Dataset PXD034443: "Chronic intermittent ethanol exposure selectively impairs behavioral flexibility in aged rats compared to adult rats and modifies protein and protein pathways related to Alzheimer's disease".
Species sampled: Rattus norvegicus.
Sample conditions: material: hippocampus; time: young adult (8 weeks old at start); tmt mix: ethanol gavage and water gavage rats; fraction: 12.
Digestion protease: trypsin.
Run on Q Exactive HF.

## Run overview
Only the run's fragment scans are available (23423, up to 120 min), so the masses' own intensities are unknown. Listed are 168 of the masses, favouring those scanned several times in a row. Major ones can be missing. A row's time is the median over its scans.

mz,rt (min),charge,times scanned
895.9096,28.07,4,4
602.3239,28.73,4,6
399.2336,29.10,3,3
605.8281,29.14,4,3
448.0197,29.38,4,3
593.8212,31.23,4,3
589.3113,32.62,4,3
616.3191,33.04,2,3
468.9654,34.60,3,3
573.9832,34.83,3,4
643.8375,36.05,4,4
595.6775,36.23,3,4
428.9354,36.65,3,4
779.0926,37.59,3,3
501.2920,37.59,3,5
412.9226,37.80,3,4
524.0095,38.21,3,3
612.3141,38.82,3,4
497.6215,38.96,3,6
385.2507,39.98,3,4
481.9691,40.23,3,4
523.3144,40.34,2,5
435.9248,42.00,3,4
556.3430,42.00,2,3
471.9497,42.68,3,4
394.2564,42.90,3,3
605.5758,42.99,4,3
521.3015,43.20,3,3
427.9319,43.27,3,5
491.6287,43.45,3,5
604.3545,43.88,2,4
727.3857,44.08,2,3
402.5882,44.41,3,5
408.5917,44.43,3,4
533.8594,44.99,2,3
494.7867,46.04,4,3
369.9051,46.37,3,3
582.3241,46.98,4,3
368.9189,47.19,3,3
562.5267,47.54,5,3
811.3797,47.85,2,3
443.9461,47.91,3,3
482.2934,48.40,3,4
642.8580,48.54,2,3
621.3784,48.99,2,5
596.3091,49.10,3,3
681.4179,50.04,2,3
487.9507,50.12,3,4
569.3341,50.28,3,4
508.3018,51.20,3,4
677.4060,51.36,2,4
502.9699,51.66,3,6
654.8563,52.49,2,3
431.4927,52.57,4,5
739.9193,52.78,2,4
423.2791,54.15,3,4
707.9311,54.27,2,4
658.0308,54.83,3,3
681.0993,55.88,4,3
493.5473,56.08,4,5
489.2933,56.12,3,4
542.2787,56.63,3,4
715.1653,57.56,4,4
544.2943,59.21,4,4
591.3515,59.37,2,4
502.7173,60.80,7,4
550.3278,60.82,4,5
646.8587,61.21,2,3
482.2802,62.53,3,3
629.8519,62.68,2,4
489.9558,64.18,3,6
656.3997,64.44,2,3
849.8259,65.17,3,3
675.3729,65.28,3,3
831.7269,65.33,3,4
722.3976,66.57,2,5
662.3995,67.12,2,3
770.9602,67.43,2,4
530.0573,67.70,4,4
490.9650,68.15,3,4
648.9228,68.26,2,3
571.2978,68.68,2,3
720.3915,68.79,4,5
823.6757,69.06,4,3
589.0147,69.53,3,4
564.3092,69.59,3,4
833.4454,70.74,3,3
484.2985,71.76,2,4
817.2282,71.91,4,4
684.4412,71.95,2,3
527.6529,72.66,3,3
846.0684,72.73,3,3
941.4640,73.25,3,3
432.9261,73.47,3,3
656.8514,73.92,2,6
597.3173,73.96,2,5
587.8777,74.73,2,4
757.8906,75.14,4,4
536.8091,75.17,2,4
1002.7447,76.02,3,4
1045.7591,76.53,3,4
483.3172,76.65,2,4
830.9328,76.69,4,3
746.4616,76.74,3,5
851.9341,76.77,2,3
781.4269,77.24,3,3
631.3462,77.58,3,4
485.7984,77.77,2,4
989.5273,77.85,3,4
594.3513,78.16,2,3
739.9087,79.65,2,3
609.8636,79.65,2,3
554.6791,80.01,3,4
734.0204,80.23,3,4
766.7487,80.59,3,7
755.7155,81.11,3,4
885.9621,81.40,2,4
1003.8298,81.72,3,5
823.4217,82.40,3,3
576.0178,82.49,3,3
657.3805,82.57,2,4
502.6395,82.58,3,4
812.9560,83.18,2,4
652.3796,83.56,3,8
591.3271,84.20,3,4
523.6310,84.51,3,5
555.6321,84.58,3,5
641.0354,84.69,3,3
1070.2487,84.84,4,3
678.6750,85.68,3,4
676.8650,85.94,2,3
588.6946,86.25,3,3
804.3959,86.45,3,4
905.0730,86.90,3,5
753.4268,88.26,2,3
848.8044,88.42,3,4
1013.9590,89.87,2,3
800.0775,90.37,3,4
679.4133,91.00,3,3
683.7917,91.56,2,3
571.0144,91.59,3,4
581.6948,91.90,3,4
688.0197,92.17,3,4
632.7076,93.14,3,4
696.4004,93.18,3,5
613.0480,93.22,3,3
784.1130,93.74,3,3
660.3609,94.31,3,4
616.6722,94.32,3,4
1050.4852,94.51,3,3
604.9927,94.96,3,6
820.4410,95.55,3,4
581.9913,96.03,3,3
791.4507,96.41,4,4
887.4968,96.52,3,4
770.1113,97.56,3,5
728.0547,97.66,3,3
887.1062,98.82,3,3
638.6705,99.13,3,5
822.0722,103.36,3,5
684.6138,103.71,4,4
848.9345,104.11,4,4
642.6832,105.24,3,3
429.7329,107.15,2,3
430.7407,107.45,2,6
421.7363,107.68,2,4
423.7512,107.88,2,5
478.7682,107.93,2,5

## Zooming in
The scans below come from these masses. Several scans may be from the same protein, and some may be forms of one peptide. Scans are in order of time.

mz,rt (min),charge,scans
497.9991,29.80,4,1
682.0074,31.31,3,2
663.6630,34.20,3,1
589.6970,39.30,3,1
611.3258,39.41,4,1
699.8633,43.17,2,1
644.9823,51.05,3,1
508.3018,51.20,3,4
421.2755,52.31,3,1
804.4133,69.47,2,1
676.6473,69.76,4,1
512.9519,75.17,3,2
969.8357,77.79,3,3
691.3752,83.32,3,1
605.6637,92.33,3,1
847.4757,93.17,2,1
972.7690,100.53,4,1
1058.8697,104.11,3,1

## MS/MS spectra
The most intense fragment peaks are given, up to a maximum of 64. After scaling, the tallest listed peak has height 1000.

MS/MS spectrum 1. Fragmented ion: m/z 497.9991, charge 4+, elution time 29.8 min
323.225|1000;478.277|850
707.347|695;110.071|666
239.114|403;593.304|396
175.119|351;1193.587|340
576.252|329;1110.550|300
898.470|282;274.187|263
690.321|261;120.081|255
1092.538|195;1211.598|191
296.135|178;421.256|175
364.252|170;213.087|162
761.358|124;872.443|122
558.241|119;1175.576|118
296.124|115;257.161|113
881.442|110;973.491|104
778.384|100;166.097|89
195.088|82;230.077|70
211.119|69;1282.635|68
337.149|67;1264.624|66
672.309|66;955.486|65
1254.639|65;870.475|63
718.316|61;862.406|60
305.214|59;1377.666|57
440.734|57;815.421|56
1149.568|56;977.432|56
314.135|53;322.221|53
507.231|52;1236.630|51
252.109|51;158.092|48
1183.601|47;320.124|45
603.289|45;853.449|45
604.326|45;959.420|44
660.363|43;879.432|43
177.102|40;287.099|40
First choice: (tmtpro)-HTGPNSPDTANDGFVR
Match confidence: firm, 99%
Protein: Heterogeneous nuclear ribonucleoprotein H (Hnrnph1, Q8VHV7) (or a close relative)
Peak assignments: y4 (478.28), y6 (707.35), imm H (110.07), y5 (593.30), y1 (175.12), b9-H2O (1193.59), b8 (1110.55), b6 (898.47), y2 (274.19), y6-NH3 (690.32), imm F (120.08), b8-H2O (1092.54), b9 (1211.60), y3 (421.26), int. PD (213.09), y7-NH3 (761.36), int. PDT-H2O (296.12), y2-NH3 (257.16), b6-NH3 (881.44), y7 (778.38), int. ND (230.08), b10 (1282.64), b10-H2O (1264.62), a10 (1254.64), a6 (870.48), y8-NH3 (862.41), whole tag (305.21), b6-H2O++ (440.73), y9-NH3 (977.43), int. PDT (314.14), y1-NH3 (158.09), a9 (1183.60), int. DGF (320.12), y8 (879.43), int. NDG (287.10)

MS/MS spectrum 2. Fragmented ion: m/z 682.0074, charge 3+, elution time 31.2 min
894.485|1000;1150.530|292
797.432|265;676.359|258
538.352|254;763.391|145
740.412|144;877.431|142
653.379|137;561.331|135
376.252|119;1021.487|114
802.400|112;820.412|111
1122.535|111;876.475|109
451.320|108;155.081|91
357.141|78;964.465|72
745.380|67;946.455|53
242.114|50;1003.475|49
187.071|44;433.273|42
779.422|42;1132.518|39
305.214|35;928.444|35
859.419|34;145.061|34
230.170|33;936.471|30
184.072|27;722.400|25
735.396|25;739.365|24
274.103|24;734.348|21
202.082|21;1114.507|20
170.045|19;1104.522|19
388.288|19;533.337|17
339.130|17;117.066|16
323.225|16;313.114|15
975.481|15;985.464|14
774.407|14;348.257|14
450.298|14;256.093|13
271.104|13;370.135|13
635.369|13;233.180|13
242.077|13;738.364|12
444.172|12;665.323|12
First choice: (tmtpro)-AGQDSGGSGEPGSN(deam)SK(tmtpro)
Match confidence: firm, 99%
Protein: Sphingomyelin phosphodiesterase 3 (Smpd3, O35049)
Peak assignments: y6 (894.49), b10 (1150.53), y5 (797.43), b4 (676.36), y2 (538.35), b5 (763.39), y4 (740.41), b7 (877.43), y3 (653.38), b3 (561.33), b1 (376.25), b9 (1021.49), b6-H2O (802.40), b6 (820.41), a10 (1122.54), y6-H2O (876.48), y1 (451.32), int. PG (155.08), int. PGSN(deam) (357.14), b8 (964.47), b5-H2O (745.38), b8-H2O (946.46), int. PGS (242.11), b9-H2O (1003.48), int. GE (187.07), b2 (433.27), y5-H2O (779.42), b10-H2O (1132.52), whole tag (305.21), b7-H2O (859.42), int. SG (145.06), a8 (936.47), int. SGG-H2O (184.07), y4-H2O (722.40), a5 (735.40), int. SGE (274.10), int. SGG (202.08), a3 (533.34), int. SG-CO (117.07), a1 (348.26), int. SGE-H2O (256.09), y3-H2O (635.37), int. PGSN(deam)S (444.17)

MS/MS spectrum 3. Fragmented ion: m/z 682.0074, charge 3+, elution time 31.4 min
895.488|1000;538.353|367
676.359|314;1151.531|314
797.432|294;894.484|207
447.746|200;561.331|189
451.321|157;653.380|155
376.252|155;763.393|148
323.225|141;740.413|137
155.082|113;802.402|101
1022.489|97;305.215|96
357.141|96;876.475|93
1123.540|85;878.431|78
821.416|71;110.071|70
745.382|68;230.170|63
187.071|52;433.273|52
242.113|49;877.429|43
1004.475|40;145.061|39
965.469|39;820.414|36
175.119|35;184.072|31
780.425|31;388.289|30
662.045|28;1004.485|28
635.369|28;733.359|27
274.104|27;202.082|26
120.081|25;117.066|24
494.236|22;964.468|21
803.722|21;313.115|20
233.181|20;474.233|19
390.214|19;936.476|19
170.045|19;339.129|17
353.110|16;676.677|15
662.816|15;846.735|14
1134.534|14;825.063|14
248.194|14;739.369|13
Same precursor as scan 2 and at about the same time. Shared peaks include that scan's b7, b8, y1, y2, y3, y4, y5 and y6.
First choice: (tmtpro)-AGQDSGGSGEPGSN(deam)SK(tmtpro)
Match confidence: firm, 99%
Protein: Sphingomyelin phosphodiesterase 3 (Smpd3, O35049)
Peak assignments: y2 (538.35), b4 (676.36), y5 (797.43), y6 (894.48), y6++ (447.75), b3 (561.33), y1 (451.32), y3 (653.38), b1 (376.25), b5 (763.39), y4 (740.41), int. PG (155.08), b6-H2O (802.40), whole tag (305.22), int. PGSN(deam) (357.14), y6-H2O (876.48), b5-H2O (745.38), int. GE (187.07), b2 (433.27), int. PGS (242.11), b7 (877.43), int. SG (145.06), b6 (820.41), int. SGG-H2O (184.07), y3-H2O (635.37), int. SGE (274.10), int. SGG (202.08), int. SG-CO (117.07), b8 (964.47), y5-H2O++ (390.21), a8 (936.48)

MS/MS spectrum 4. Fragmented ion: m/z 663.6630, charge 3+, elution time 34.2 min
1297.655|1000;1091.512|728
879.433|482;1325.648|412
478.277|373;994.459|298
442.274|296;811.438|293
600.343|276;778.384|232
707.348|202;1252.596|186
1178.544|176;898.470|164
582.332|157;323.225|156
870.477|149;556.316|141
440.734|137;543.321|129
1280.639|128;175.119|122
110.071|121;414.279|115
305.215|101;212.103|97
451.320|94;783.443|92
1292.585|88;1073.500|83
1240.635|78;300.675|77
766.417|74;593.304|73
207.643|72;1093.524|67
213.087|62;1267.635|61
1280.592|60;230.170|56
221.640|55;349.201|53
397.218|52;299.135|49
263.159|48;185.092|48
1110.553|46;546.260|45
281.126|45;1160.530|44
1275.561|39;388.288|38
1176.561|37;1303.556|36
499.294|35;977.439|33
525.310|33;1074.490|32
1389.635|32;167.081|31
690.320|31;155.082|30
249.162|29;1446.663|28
Same neutral mass as scan 1, at another charge, but 4 min later. Recurring here: scan 1's b6, b8, y1, y4, y5, y6, y7 and y8.
First choice: (tmtpro)-HTGPNSPDTANDGFVR
Match confidence: firm, 99%
Protein: Heterogeneous nuclear ribonucleoprotein H (Hnrnph1, Q8VHV7) (or a close relative)
Peak assignments: y10 (1091.51), y8 (879.43), y4 (478.28), y9 (994.46), b1 (442.27), b5 (811.44), b3 (600.34), y7 (778.38), y6 (707.35), y11 (1178.54), b6 (898.47), b3-H2O (582.33), a6 (870.48), b6-H2O++ (440.73), b2 (543.32), y1 (175.12), imm H (110.07), a1 (414.28), whole tag (305.22), int. PN (212.10), a5 (783.44), y12 (1292.59), y10-H2O (1073.50), b3++ (300.68), y5 (593.30), b8-NH3 (1093.52), int. PD (213.09), b1++ (221.64), b4++ (349.20), b5-H2O++ (397.22), int. PNS (299.14), b2-H2O++ (263.16), int. SP (185.09), b8 (1110.55), y10++ (546.26), int. PNS-H2O (281.13), y11-H2O (1160.53), y12-NH3 (1275.56), y9-NH3 (977.44), b2-H2O (525.31), y10-NH3 (1074.49), y13 (1389.64), int. SP-H2O (167.08), y6-NH3 (690.32), int. GP (155.08), y14 (1446.66)

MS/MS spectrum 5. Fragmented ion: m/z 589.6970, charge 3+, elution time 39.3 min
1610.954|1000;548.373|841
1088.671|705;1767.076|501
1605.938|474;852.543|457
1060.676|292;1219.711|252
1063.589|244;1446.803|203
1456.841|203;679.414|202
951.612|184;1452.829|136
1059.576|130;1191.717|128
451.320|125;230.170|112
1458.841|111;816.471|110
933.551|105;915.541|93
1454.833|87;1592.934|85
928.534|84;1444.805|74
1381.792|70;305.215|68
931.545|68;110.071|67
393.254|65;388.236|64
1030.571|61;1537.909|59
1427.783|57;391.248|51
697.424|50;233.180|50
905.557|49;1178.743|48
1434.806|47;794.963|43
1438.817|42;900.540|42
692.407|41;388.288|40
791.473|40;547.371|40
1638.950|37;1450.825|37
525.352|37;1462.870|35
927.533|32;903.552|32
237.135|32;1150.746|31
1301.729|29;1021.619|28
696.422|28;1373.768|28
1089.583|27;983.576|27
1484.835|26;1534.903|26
First choice: (tmtpro)-K(tmtpro)DVHMPK(tmtpro)
Match confidence: firm, 99%
Protein: Small ribosomal subunit protein eS10 (Rps10, P63326)
Peak assignments: y2 (548.37), b4 (1088.67), p (1767.08), b2 (852.54), a4 (1060.68), b5 (1219.71), y3 (679.41), b3 (951.61), a5 (1191.72), y1 (451.32), y4 (816.47), y5 (915.54), whole tag (305.22), imm H (110.07), y6 (1030.57)

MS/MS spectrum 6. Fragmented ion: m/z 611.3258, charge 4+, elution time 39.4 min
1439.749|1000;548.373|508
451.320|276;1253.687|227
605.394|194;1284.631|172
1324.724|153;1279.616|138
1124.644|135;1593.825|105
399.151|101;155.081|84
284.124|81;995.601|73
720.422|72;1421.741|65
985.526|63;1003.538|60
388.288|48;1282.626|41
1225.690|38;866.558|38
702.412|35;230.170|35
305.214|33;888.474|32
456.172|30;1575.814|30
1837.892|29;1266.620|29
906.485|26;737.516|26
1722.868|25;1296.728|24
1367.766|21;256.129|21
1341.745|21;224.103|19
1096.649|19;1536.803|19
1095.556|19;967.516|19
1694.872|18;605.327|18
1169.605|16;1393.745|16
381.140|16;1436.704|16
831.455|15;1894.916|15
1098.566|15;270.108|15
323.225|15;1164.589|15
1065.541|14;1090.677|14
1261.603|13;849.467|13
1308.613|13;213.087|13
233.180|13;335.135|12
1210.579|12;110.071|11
First choice: (tmtpro)-K(tmtpro)EEEEADPGEDGPK(tmtpro)
Match confidence: firm, 99%
Protein: Voltage-dependent P/Q-type calcium channel subunit alpha-1A (Cacna1a, P54282)
Peak assignments: b7 (1439.75), y2 (548.37), y1 (451.32), b5 (1253.69), y3 (605.39), b6 (1324.72), b4 (1124.64), b9 (1593.83), int. DPGE (399.15), int. PG (155.08), int. ADP (284.12), b3 (995.60), y4 (720.42), b7-H2O (1421.74), y7-H2O (985.53), y7 (1003.54), a5 (1225.69), b2 (866.56), y4-H2O (702.41), whole tag (305.21), y6-H2O (888.47), int. PGEDG (456.17), b9-H2O (1575.81), b11 (1837.89), y6 (906.49), b1 (737.52), b10 (1722.87), a6 (1296.73), a4 (1096.65), b8 (1536.80), a10 (1694.87), y5-H2O (831.46), b12 (1894.92), int. DPG (270.11), y5 (849.47), int. DP (213.09)

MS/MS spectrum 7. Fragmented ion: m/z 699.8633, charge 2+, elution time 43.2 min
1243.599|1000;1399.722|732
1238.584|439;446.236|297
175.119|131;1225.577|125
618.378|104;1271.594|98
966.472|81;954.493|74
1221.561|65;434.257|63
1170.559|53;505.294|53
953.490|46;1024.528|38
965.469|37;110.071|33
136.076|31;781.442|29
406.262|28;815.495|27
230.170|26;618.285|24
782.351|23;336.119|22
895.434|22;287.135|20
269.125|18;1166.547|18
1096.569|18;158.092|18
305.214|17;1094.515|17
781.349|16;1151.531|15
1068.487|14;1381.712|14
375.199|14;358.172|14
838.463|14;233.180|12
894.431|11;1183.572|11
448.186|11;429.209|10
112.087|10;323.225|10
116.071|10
First choice: (tmtpro)-EALYGDAAER
Match confidence: firm, 99%
Protein: Voltage-dependent P/Q-type calcium channel subunit alpha-1A (Cacna1a, P54282)
Peak assignments: y4 (446.24), y1 (175.12), b3 (618.38), b1 (434.26), b2 (505.29), b6 (953.49), b7 (1024.53), y9 (965.47), imm Y (136.08), b4 (781.44), a1 (406.26), y6 (618.29), int. YGD (336.12), y2-NH3 (287.14), y1-NH3 (158.09), whole tag (305.21), y7 (781.35), y3 (375.20), y3-NH3 (358.17), b5 (838.46), y8 (894.43), y4-NH3 (429.21), imm R-NH3 (112.09)

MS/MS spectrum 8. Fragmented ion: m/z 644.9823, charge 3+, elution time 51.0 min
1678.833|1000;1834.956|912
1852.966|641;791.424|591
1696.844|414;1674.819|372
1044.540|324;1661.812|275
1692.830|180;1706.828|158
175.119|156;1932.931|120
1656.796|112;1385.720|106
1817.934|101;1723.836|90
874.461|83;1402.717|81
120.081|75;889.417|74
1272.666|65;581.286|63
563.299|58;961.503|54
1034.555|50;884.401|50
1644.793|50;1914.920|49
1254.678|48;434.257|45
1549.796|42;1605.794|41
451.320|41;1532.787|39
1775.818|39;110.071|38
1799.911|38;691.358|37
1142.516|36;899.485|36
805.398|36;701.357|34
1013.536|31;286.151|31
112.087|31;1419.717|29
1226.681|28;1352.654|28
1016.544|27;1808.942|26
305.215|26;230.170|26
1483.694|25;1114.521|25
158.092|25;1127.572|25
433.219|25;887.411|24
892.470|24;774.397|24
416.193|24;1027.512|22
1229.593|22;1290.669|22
First choice: (tmtpro)-EEQNRT(ph)PLMFQR
Match confidence: firm, 99%
Protein: Voltage-dependent P/Q-type calcium channel subunit alpha-1A (Cacna1a, P54282)
Peak assignments: y6 (791.42), b6-H3PO4 (1044.54), y1 (175.12), p (1932.93), b9-H3PO4 (1385.72), y7-H3PO4 (874.46), imm F (120.08), y10-H3PO4 (1272.67), y4 (581.29), b2 (563.30), b5 (961.50), b8-H3PO4 (1254.68), b1 (434.26), b10-H3PO4 (1532.79), b3 (691.36), b6 (1142.52), b4 (805.40), y11-H3PO4++ (701.36), y2-NH3 (286.15), imm R-NH3 (112.09), b8 (1352.65), whole tag (305.22), b9 (1483.69), a6 (1114.52), y1-NH3 (158.09), y3-NH3 (433.22), y6-NH3 (774.40)

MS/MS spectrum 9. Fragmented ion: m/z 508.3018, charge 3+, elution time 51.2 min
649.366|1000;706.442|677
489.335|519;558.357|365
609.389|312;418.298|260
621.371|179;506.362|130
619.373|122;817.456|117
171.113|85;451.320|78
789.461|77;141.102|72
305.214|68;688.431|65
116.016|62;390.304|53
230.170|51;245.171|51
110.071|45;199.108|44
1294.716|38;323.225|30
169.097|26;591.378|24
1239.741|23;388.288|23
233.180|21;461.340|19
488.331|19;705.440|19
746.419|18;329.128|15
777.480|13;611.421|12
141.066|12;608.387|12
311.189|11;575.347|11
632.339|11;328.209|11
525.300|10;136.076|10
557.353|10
First choice: (tmtpro)-LAC(cam)PAPTGK(tmtpro)
Match confidence: firm, 99%
Protein: Proline-rich transmembrane protein 3 (Prrt3, D3ZWQ0)
Peak assignments: b3 (649.37), y4 (706.44), b2 (489.34), y3 (609.39), b1 (418.30), a3 (621.37), b5 (817.46), int. PT-CO (171.11), y1 (451.32), a5 (789.46), int. PA-CO (141.10), whole tag (305.21), y4-H2O (688.43), a1 (390.30), int. PT (199.11), int. PA (169.10), y3-H2O (591.38), a2 (461.34), b4 (746.42), int. AC(cam)P (329.13), y5 (777.48)

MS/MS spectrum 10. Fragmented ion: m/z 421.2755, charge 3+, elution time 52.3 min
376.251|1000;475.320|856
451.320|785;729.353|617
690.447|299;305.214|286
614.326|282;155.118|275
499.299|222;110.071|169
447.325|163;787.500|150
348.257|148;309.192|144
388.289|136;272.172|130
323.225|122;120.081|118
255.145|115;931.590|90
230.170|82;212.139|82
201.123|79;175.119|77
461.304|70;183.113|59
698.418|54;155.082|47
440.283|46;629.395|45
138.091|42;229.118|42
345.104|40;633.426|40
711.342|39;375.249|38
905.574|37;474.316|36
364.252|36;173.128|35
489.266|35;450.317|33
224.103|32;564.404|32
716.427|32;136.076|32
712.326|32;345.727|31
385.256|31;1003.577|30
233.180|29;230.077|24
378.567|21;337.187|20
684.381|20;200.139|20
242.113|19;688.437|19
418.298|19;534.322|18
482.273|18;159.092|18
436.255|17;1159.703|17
First choice: (tmtpro)-AVPGS(-h2o)IK(tmtpro)
Match confidence: good, 90%
Protein: Sphingomyelin phosphodiesterase 3 (Smpd3, O35049)
Peak assignments: b1 (376.25), b2 (475.32), y1 (451.32), y4 (690.45), whole tag (305.21), int. S(-h2o)I-CO (155.12), a2 (447.33), y5 (787.50), a1 (348.26), int. S(-h2o)I (183.11), b5 (698.42), int. PG (155.08), b4 (629.40), y3 (633.43), int. PGS(-h2o) (224.10), y2 (564.40), y4++ (345.73), int. PGS(-h2o)I (337.19)

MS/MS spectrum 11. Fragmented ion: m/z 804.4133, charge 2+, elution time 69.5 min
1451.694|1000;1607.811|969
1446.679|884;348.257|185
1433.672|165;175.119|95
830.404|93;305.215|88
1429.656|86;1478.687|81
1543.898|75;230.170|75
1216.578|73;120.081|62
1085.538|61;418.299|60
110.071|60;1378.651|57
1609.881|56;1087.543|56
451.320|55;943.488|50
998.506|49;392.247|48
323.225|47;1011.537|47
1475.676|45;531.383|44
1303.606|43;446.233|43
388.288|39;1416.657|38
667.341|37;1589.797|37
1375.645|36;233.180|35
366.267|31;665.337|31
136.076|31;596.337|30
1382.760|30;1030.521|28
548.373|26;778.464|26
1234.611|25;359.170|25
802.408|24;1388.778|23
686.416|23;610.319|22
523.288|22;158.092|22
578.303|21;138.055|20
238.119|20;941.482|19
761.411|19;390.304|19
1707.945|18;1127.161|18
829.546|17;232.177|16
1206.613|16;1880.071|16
First choice: (tmtpro)-SMSGYLSGFQAR
Match confidence: firm, 99%
Protein: Intersectin 2 (Itsn2, A0A8I6A8K6)
Peak assignments: p (1607.81), y1 (175.12), b5 (830.40), whole tag (305.22), y11 (1216.58), imm F (120.08), y10 (1085.54), b8 (1087.54), b6 (943.49), y9 (998.51), b1 (392.25), b4 (667.34), y6 (665.34), imm Y (136.08), b7 (1030.52), b9 (1234.61), a5 (802.41), b3 (610.32), b2 (523.29), y1-NH3 (158.09), y5 (578.30), y8 (941.48), a9 (1206.61)

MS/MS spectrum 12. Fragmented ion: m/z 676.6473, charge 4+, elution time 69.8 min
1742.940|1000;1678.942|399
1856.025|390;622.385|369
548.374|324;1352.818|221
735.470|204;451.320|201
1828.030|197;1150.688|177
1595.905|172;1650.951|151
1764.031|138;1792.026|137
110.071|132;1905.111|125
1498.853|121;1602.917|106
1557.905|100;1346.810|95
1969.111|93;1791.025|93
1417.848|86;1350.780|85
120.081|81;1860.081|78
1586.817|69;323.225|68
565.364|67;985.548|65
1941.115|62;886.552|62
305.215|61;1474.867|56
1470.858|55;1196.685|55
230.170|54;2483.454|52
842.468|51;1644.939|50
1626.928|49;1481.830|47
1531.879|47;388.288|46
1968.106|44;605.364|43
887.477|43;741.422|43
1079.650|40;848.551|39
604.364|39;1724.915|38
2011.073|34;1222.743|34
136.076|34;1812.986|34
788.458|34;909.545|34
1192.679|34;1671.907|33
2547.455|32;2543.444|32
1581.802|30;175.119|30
First choice: (tmtpro)-VK(tmtpro)DRDEFPM(ox)ILIGNK(tmtpro)
Match confidence: firm, 99%
Protein: RCG40097 (Rras2, F7ESH4)
Peak assignments: b9 (1742.94), b9-CH4SO (1678.94), b10 (1856.03), y3 (622.39), y4 (735.47), y1 (451.32), a10 (1828.03), b8 (1595.91), b10-CH4SO (1792.03), b11-CH4SO (1905.11), b7 (1498.85), b11 (1969.11), y10-CH4SO (1417.85), imm F (120.08), y2 (565.36), a11 (1941.12), whole tag (305.22), a7 (1470.86), y10 (1481.83), y3-NH3 (605.36), y10++ (741.42), y5 (848.55), b9-H2O (1724.92), b5 (1222.74)

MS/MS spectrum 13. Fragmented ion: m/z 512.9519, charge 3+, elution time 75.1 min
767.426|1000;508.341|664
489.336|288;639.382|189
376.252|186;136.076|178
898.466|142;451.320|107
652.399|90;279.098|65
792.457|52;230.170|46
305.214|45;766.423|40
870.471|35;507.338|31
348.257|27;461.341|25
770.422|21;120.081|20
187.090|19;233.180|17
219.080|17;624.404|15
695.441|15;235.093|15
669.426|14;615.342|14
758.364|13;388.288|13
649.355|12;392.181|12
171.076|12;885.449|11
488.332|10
First choice: (tmtpro)-AIYDMMGK(tmtpro)
Match confidence: firm, 99%
Protein: Kv channel-interacting protein 4 (Kcnip4, Q99MG9) (or a close relative)
Peak assignments: b4 (767.43), y2 (508.34), b2 (489.34), y3 (639.38), b1 (376.25), imm Y (136.08), b5 (898.47), y1 (451.32), b3 (652.40), int. YD (279.10), whole tag (305.21), a5 (870.47), a1 (348.26), a2 (461.34), y4 (770.42), a3 (624.40), int. IYD (392.18), y5 (885.45)

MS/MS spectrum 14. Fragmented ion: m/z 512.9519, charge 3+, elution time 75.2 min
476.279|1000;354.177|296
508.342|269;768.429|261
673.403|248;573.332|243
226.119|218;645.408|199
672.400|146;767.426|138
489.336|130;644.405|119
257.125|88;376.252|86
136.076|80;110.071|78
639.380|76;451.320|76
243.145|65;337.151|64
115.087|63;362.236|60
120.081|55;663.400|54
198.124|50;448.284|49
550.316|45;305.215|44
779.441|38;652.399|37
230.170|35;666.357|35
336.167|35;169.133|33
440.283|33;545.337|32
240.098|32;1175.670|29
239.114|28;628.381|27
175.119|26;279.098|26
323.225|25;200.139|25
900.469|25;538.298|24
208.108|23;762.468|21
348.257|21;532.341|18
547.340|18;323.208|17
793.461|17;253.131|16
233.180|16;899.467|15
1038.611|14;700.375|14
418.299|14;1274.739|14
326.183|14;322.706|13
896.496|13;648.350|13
The same precursor as scan 13 and at about the same time. Shared peaks include that scan's b1, b2, b3, b4, y1, y2 and y3.
First choice: (tmtpro)-AIYDMMGK(tmtpro)
Match confidence: firm, 99%
Protein: Kv channel-interacting protein 4 (Kcnip4, Q99MG9) (or a close relative)
Peak assignments: y2 (508.34), b4 (767.43), b2 (489.34), b1 (376.25), imm Y (136.08), y3 (639.38), y1 (451.32), whole tag (305.22), b3 (652.40), a1 (348.26)

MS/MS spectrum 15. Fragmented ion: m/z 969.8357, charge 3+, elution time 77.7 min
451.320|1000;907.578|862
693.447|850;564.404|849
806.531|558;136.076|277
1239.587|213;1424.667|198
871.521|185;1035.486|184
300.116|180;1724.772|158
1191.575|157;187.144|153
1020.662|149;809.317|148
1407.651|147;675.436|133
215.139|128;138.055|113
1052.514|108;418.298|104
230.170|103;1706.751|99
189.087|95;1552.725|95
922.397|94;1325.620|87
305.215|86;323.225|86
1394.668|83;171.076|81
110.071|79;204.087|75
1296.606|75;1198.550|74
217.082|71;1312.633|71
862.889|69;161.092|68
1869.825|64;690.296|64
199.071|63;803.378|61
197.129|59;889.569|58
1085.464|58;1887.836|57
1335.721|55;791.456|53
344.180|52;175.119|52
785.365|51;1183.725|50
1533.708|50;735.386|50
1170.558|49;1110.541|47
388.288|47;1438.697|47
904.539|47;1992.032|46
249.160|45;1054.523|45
First choice: TSESEGVLLHGEGQQGDYITLELK(tmtpro)
Match confidence: firm, 99%
Protein: Contactin associated protein 2 (Cntnap2, A0A8I6GH02)
Peak assignments: y1 (451.32), y5 (907.58), y3 (693.45), y2 (564.40), y4 (806.53), imm Y (136.08), b12 (1239.59), b14 (1424.67), b3-H2O (300.12), b17 (1724.77), int. IT-CO (187.14), y6 (1020.66), b14-NH3 (1407.65), y3-H2O (675.44), int. IT (215.14), b17-H2O (1706.75), b2 (189.09), b15 (1552.73), whole tag (305.22), b2-H2O (171.08), imm H (110.07), b13 (1296.61), int. SE (217.08), b17++ (862.89), a2 (161.09), b18-H2O (1869.83), b7 (690.30), int. SE-H2O (199.07), b8 (803.38), int. IT-H2O (197.13), y5-H2O (889.57), b18 (1887.84), int. TLE (344.18), b8-H2O (785.37), y7 (1183.73), b11 (1110.54), y15 (1992.03)

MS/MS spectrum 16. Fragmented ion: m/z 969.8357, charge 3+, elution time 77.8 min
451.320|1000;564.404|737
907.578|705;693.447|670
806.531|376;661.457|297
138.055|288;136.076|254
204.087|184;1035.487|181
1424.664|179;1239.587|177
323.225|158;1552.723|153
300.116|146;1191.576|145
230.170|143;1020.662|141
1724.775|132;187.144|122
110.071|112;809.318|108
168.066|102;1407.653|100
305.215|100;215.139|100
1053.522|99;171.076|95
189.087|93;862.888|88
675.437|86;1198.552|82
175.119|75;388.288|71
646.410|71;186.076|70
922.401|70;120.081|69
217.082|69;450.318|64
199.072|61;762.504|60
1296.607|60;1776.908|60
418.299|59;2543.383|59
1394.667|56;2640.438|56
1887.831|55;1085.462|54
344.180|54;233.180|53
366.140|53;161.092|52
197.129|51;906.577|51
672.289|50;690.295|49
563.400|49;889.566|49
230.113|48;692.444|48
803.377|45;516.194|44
Same precursor as scan 15 and at about the same time. Shared peaks include that scan's b17++, b18, y1, y2, y3, y4, y5 and y6.
First choice: TSESEGVLLHGEGQQGDYITLELK(tmtpro)
Match confidence: firm, 99%
Protein: Contactin associated protein 2 (Cntnap2, A0A8I6GH02)
Peak assignments: y1 (451.32), y2 (564.40), y5 (907.58), y3 (693.45), y4 (806.53), imm Y (136.08), b14 (1424.66), b12 (1239.59), b15 (1552.72), b3-H2O (300.12), y6 (1020.66), b17 (1724.78), int. IT-CO (187.14), imm H (110.07), whole tag (305.22), int. IT (215.14), b10 (1053.52), b2-H2O (171.08), b2 (189.09), b17++ (862.89), y3-H2O (675.44), int. SE (217.08), int. SE-H2O (199.07), b13 (1296.61), b18 (1887.83), int. TLE (344.18), a2 (161.09), int. IT-H2O (197.13), b7-H2O (672.29), b7 (690.30), y5-H2O (889.57), b8 (803.38), b5-H2O (516.19)

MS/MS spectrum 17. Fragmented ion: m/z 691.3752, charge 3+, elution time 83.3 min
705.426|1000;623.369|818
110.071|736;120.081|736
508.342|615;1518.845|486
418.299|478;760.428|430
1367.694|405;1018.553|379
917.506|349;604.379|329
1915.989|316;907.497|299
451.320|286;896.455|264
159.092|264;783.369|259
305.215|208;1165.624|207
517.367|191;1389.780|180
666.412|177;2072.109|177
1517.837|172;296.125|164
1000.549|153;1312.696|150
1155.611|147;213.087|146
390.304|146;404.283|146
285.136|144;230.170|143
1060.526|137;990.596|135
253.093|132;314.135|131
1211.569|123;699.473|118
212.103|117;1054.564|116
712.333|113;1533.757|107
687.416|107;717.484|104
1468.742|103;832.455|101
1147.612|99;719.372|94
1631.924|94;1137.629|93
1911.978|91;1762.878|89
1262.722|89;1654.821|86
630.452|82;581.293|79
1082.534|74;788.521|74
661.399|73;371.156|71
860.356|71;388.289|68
First choice: (tmtpro)-IWTPDTFFHNGK(tmtpro) with an M+1 precursor
Match confidence: good, 90%
Protein: Gamma-aminobutyric acid receptor subunit alpha-2 (Gabra2, P23576) (or a close relative)
Peak assignments: b3 (705.43), imm H (110.07), imm F (120.08), y2 (508.34), b1 (418.30), b6 (1018.55), b5 (917.51), b2 (604.38), y1 (451.32), imm W (159.09), whole tag (305.22), b7 (1165.62), int. TPD-H2O (296.13), b6-H2O (1000.55), b8 (1312.70), int. PD (213.09), a1 (390.30), int. FH (285.14), int. TPD (314.14), b3-H2O (687.42), b7-H2O (1147.61), a7 (1137.63)

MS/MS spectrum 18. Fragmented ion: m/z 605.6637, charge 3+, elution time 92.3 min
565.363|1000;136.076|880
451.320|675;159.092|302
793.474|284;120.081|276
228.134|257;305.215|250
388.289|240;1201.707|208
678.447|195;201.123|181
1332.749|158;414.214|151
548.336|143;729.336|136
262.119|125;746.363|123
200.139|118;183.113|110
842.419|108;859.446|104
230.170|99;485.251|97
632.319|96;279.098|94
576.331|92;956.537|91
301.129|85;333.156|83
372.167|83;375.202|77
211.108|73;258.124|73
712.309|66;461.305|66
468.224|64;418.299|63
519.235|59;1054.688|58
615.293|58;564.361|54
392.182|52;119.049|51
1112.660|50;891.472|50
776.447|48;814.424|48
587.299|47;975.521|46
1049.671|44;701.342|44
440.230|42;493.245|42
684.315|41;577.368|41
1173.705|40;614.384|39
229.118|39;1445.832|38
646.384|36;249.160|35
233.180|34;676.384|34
First choice: LNWAFNLYDINK(tmtpro)
Match confidence: firm, 99%
Protein: Kv channel-interacting protein 4 (Kcnip4, Q99MG9)
Peak assignments: y2 (565.36), imm Y (136.08), y1 (451.32), imm W (159.09), y4 (793.47), imm F (120.08), b2 (228.13), whole tag (305.22), y3 (678.45), int. DI-CO (201.12), b3 (414.21), y2-NH3 (548.34), b6-NH3 (729.34), int. FN (262.12), b6 (746.36), a2 (200.14), b7-NH3 (842.42), b7 (859.45), b4 (485.25), b5 (632.32), int. YD (279.10), y5 (956.54), int. NW (301.13), int. AFN (333.16), int. NWA (372.17), int. FNL (375.20), b2-NH3 (211.11), int. WA (258.12), b4-NH3 (468.22), int. NWAF (519.24), b5-NH3 (615.29), int. LYD (392.18), y4-NH3 (776.45), int. DI (229.12)

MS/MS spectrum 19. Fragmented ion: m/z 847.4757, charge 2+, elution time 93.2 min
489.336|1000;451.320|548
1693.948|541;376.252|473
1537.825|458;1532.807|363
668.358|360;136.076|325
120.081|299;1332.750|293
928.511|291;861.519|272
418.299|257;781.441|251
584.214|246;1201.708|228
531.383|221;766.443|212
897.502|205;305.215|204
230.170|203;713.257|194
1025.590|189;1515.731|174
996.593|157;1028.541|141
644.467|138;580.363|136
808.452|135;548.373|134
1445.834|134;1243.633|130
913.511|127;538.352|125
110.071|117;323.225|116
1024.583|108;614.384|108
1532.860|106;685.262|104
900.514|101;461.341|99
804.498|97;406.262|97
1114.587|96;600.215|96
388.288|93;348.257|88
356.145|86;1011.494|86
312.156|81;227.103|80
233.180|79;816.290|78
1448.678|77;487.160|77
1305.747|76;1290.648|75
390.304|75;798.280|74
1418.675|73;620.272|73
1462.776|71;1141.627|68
First choice: (tmtpro)-TFDLFWEK(tmtpro)
Match confidence: firm, 99%
Protein: Proline-rich transmembrane protein 3 (Prrt3, D3ZWQ0)
Peak assignments: y1 (451.32), p (1693.95), b3 (668.36), imm F (120.08), b5 (928.51), b4 (781.44), y3 (766.44), whole tag (305.22), y2 (580.36), b7 (1243.63), y4 (913.51), a5 (900.51), b1 (406.26), b6 (1114.59), y6 (1141.63)

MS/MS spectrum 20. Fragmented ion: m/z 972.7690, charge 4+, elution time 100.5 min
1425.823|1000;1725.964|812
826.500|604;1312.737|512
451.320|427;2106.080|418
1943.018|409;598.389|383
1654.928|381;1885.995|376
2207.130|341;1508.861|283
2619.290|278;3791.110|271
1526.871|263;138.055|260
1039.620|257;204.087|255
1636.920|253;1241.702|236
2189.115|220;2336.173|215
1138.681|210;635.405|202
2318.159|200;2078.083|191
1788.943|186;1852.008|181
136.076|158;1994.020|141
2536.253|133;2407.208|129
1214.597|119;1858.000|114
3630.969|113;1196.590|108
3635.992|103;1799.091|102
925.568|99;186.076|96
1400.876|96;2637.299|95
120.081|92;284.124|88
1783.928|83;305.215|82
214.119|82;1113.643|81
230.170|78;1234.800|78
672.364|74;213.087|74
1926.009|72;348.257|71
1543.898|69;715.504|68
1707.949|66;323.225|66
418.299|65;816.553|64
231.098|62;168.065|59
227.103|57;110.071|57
First choice: (tmtpro)-IALLTHC(cam)QALTQAC(cam)GYTEAETIVNVLDFK(tmtpro)
Match confidence: firm, 99%
Protein: Disco-interacting protein 2 homolog C (Dip2c, D3ZZB0)
Peak assignments: b10 (1425.82), b13 (1725.96), y4 (826.50), b9 (1312.74), y1 (451.32), b16 (2106.08), b15 (1943.02), y2 (598.39), b12 (1654.93), b14 (1886.00), b17 (2207.13), b11-H2O (1508.86), b21-H2O (2619.29), b11 (1526.87), y6 (1039.62), b12-H2O (1636.92), b8 (1241.70), b17-H2O (2189.12), b18 (2336.17), y7 (1138.68), b18-H2O (2318.16), a16 (2078.08), imm Y (136.08), b20 (2536.25), b19 (2407.21), a14 (1858.00), y5 (925.57), b21 (2637.30), imm F (120.08), whole tag (305.22), int. VN (214.12), b7 (1113.64), int. TE-H2O (213.09), b4 (715.50), b13-H2O (1707.95), b1 (418.30), b5 (816.55), int. TE (231.10), imm H (110.07)

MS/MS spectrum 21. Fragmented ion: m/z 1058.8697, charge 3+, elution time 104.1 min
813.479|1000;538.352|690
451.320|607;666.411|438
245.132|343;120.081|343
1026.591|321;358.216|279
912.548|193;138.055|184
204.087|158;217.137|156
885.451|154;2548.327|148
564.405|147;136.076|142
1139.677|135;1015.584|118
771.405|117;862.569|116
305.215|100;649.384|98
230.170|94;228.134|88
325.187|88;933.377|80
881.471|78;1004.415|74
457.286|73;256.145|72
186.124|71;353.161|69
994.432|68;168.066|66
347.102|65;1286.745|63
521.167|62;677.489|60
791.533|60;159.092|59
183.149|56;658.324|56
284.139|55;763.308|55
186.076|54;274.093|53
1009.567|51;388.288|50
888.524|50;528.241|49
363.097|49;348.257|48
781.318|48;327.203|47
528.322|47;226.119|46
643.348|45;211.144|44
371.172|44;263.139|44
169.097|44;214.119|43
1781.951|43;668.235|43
First choice: MLIVADGANPWSISSC(cam)DAFLNVFQSK(tmtpro)
Match confidence: firm, 99%
Protein: Disco-interacting protein 2 homolog C (Dip2c, D3ZZB0)
Peak assignments: y4 (813.48), y2 (538.35), y1 (451.32), y3 (666.41), b2 (245.13), imm F (120.08), y6 (1026.59), b3 (358.22), y5 (912.55), a2 (217.14), b9 (885.45), y7 (1139.68), b8 (771.41), whole tag (305.22), y3-NH3 (649.38), int. LN (228.13), b4 (457.29), int. PW-CO (256.15), int. NV-CO (186.12), int. PWS-H2O (353.16), int. C(cam)DA (347.10), y8 (1286.75), imm W (159.09), int. PWSISS (658.32), int. PW (284.14), y6-NH3 (1009.57), int. SC(cam)D (363.10), int. LNV (327.20), b5 (528.32), b6 (643.35), int. PWS (371.17), int. NV (214.12)

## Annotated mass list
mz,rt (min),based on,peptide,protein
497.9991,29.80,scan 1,(tmtpro)-HTGPNSPDTANDGFVR,Hnrnph1 (or a close relative)
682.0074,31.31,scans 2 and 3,(tmtpro)-AGQDSGGSGEPGSN(deam)SK(tmtpro),Smpd3
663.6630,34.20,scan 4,(tmtpro)-HTGPNSPDTANDGFVR,Hnrnph1 (or a close relative)
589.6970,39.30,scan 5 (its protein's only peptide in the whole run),(tmtpro)-K(tmtpro)DVHMPK(tmtpro),Rps10 (rests on one peptide)
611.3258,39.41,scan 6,(tmtpro)-K(tmtpro)EEEEADPGEDGPK(tmtpro),Cacna1a
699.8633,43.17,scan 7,(tmtpro)-EALYGDAAER,Cacna1a
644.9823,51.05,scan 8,(tmtpro)-EEQNRT(ph)PLMFQR,Cacna1a
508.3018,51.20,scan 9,(tmtpro)-LAC(cam)PAPTGK(tmtpro),Prrt3
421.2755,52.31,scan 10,(tmtpro)-AVPGS(-h2o)IK(tmtpro),Smpd3
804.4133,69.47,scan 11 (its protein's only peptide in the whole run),(tmtpro)-SMSGYLSGFQAR,Itsn2 (rests on one peptide)
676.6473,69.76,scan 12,(tmtpro)-VK(tmtpro)DRDEFPM(ox)ILIGNK(tmtpro),Rras2
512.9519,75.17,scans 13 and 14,(tmtpro)-AIYDMMGK(tmtpro),Kcnip4 (or a close relative)
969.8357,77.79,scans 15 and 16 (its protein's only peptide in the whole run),TSESEGVLLHGEGQQGDYITLELK(tmtpro),Cntnap2 (rests on one peptide)
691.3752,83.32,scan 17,(tmtpro)-IWTPDTFFHNGK(tmtpro) with an M+1 precursor,Gabra2 (or a close relative)
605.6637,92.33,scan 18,LNWAFNLYDINK(tmtpro),Kcnip4
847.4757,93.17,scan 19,(tmtpro)-TFDLFWEK(tmtpro),Prrt3
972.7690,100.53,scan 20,(tmtpro)-IALLTHC(cam)QALTQAC(cam)GYTEAETIVNVLDFK(tmtpro),Dip2c
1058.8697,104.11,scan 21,MLIVADGANPWSISSC(cam)DAFLNVFQSK(tmtpro),Dip2c

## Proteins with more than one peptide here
- Scans 2, 3 and 10: 2 peptides of Sphingomyelin phosphodiesterase 3 (Smpd3, O35049). These scans cover residues 198-204 and 305-320 of its 655 residues.
- Scans 6, 7 and 8: 3 peptides of Voltage-dependent P/Q-type calcium channel subunit alpha-1A (Cacna1a, P54282). These scans cover residues 794-803, 1154-1167 and 1930-1941 of its 2212 residues.
- Scans 9 and 19: 2 peptides of Proline-rich transmembrane protein 3 (Prrt3, D3ZWQ0). These scans cover residues 48-55 and 713-721 of its 978 residues.
- Scans 13, 14 and 18: 2 peptides of Kv channel-interacting protein 4 (Kcnip4, Q99MG9). These scans cover residues 161-172 and 187-194 of its 250 residues. 1 of the peptides could also come from a close relative.
- Scans 20 and 21: 2 peptides of Disco-interacting protein 2 homolog C (Dip2c, D3ZZB0). These scans cover residues 571-599 and 672-697 of its 1616 residues.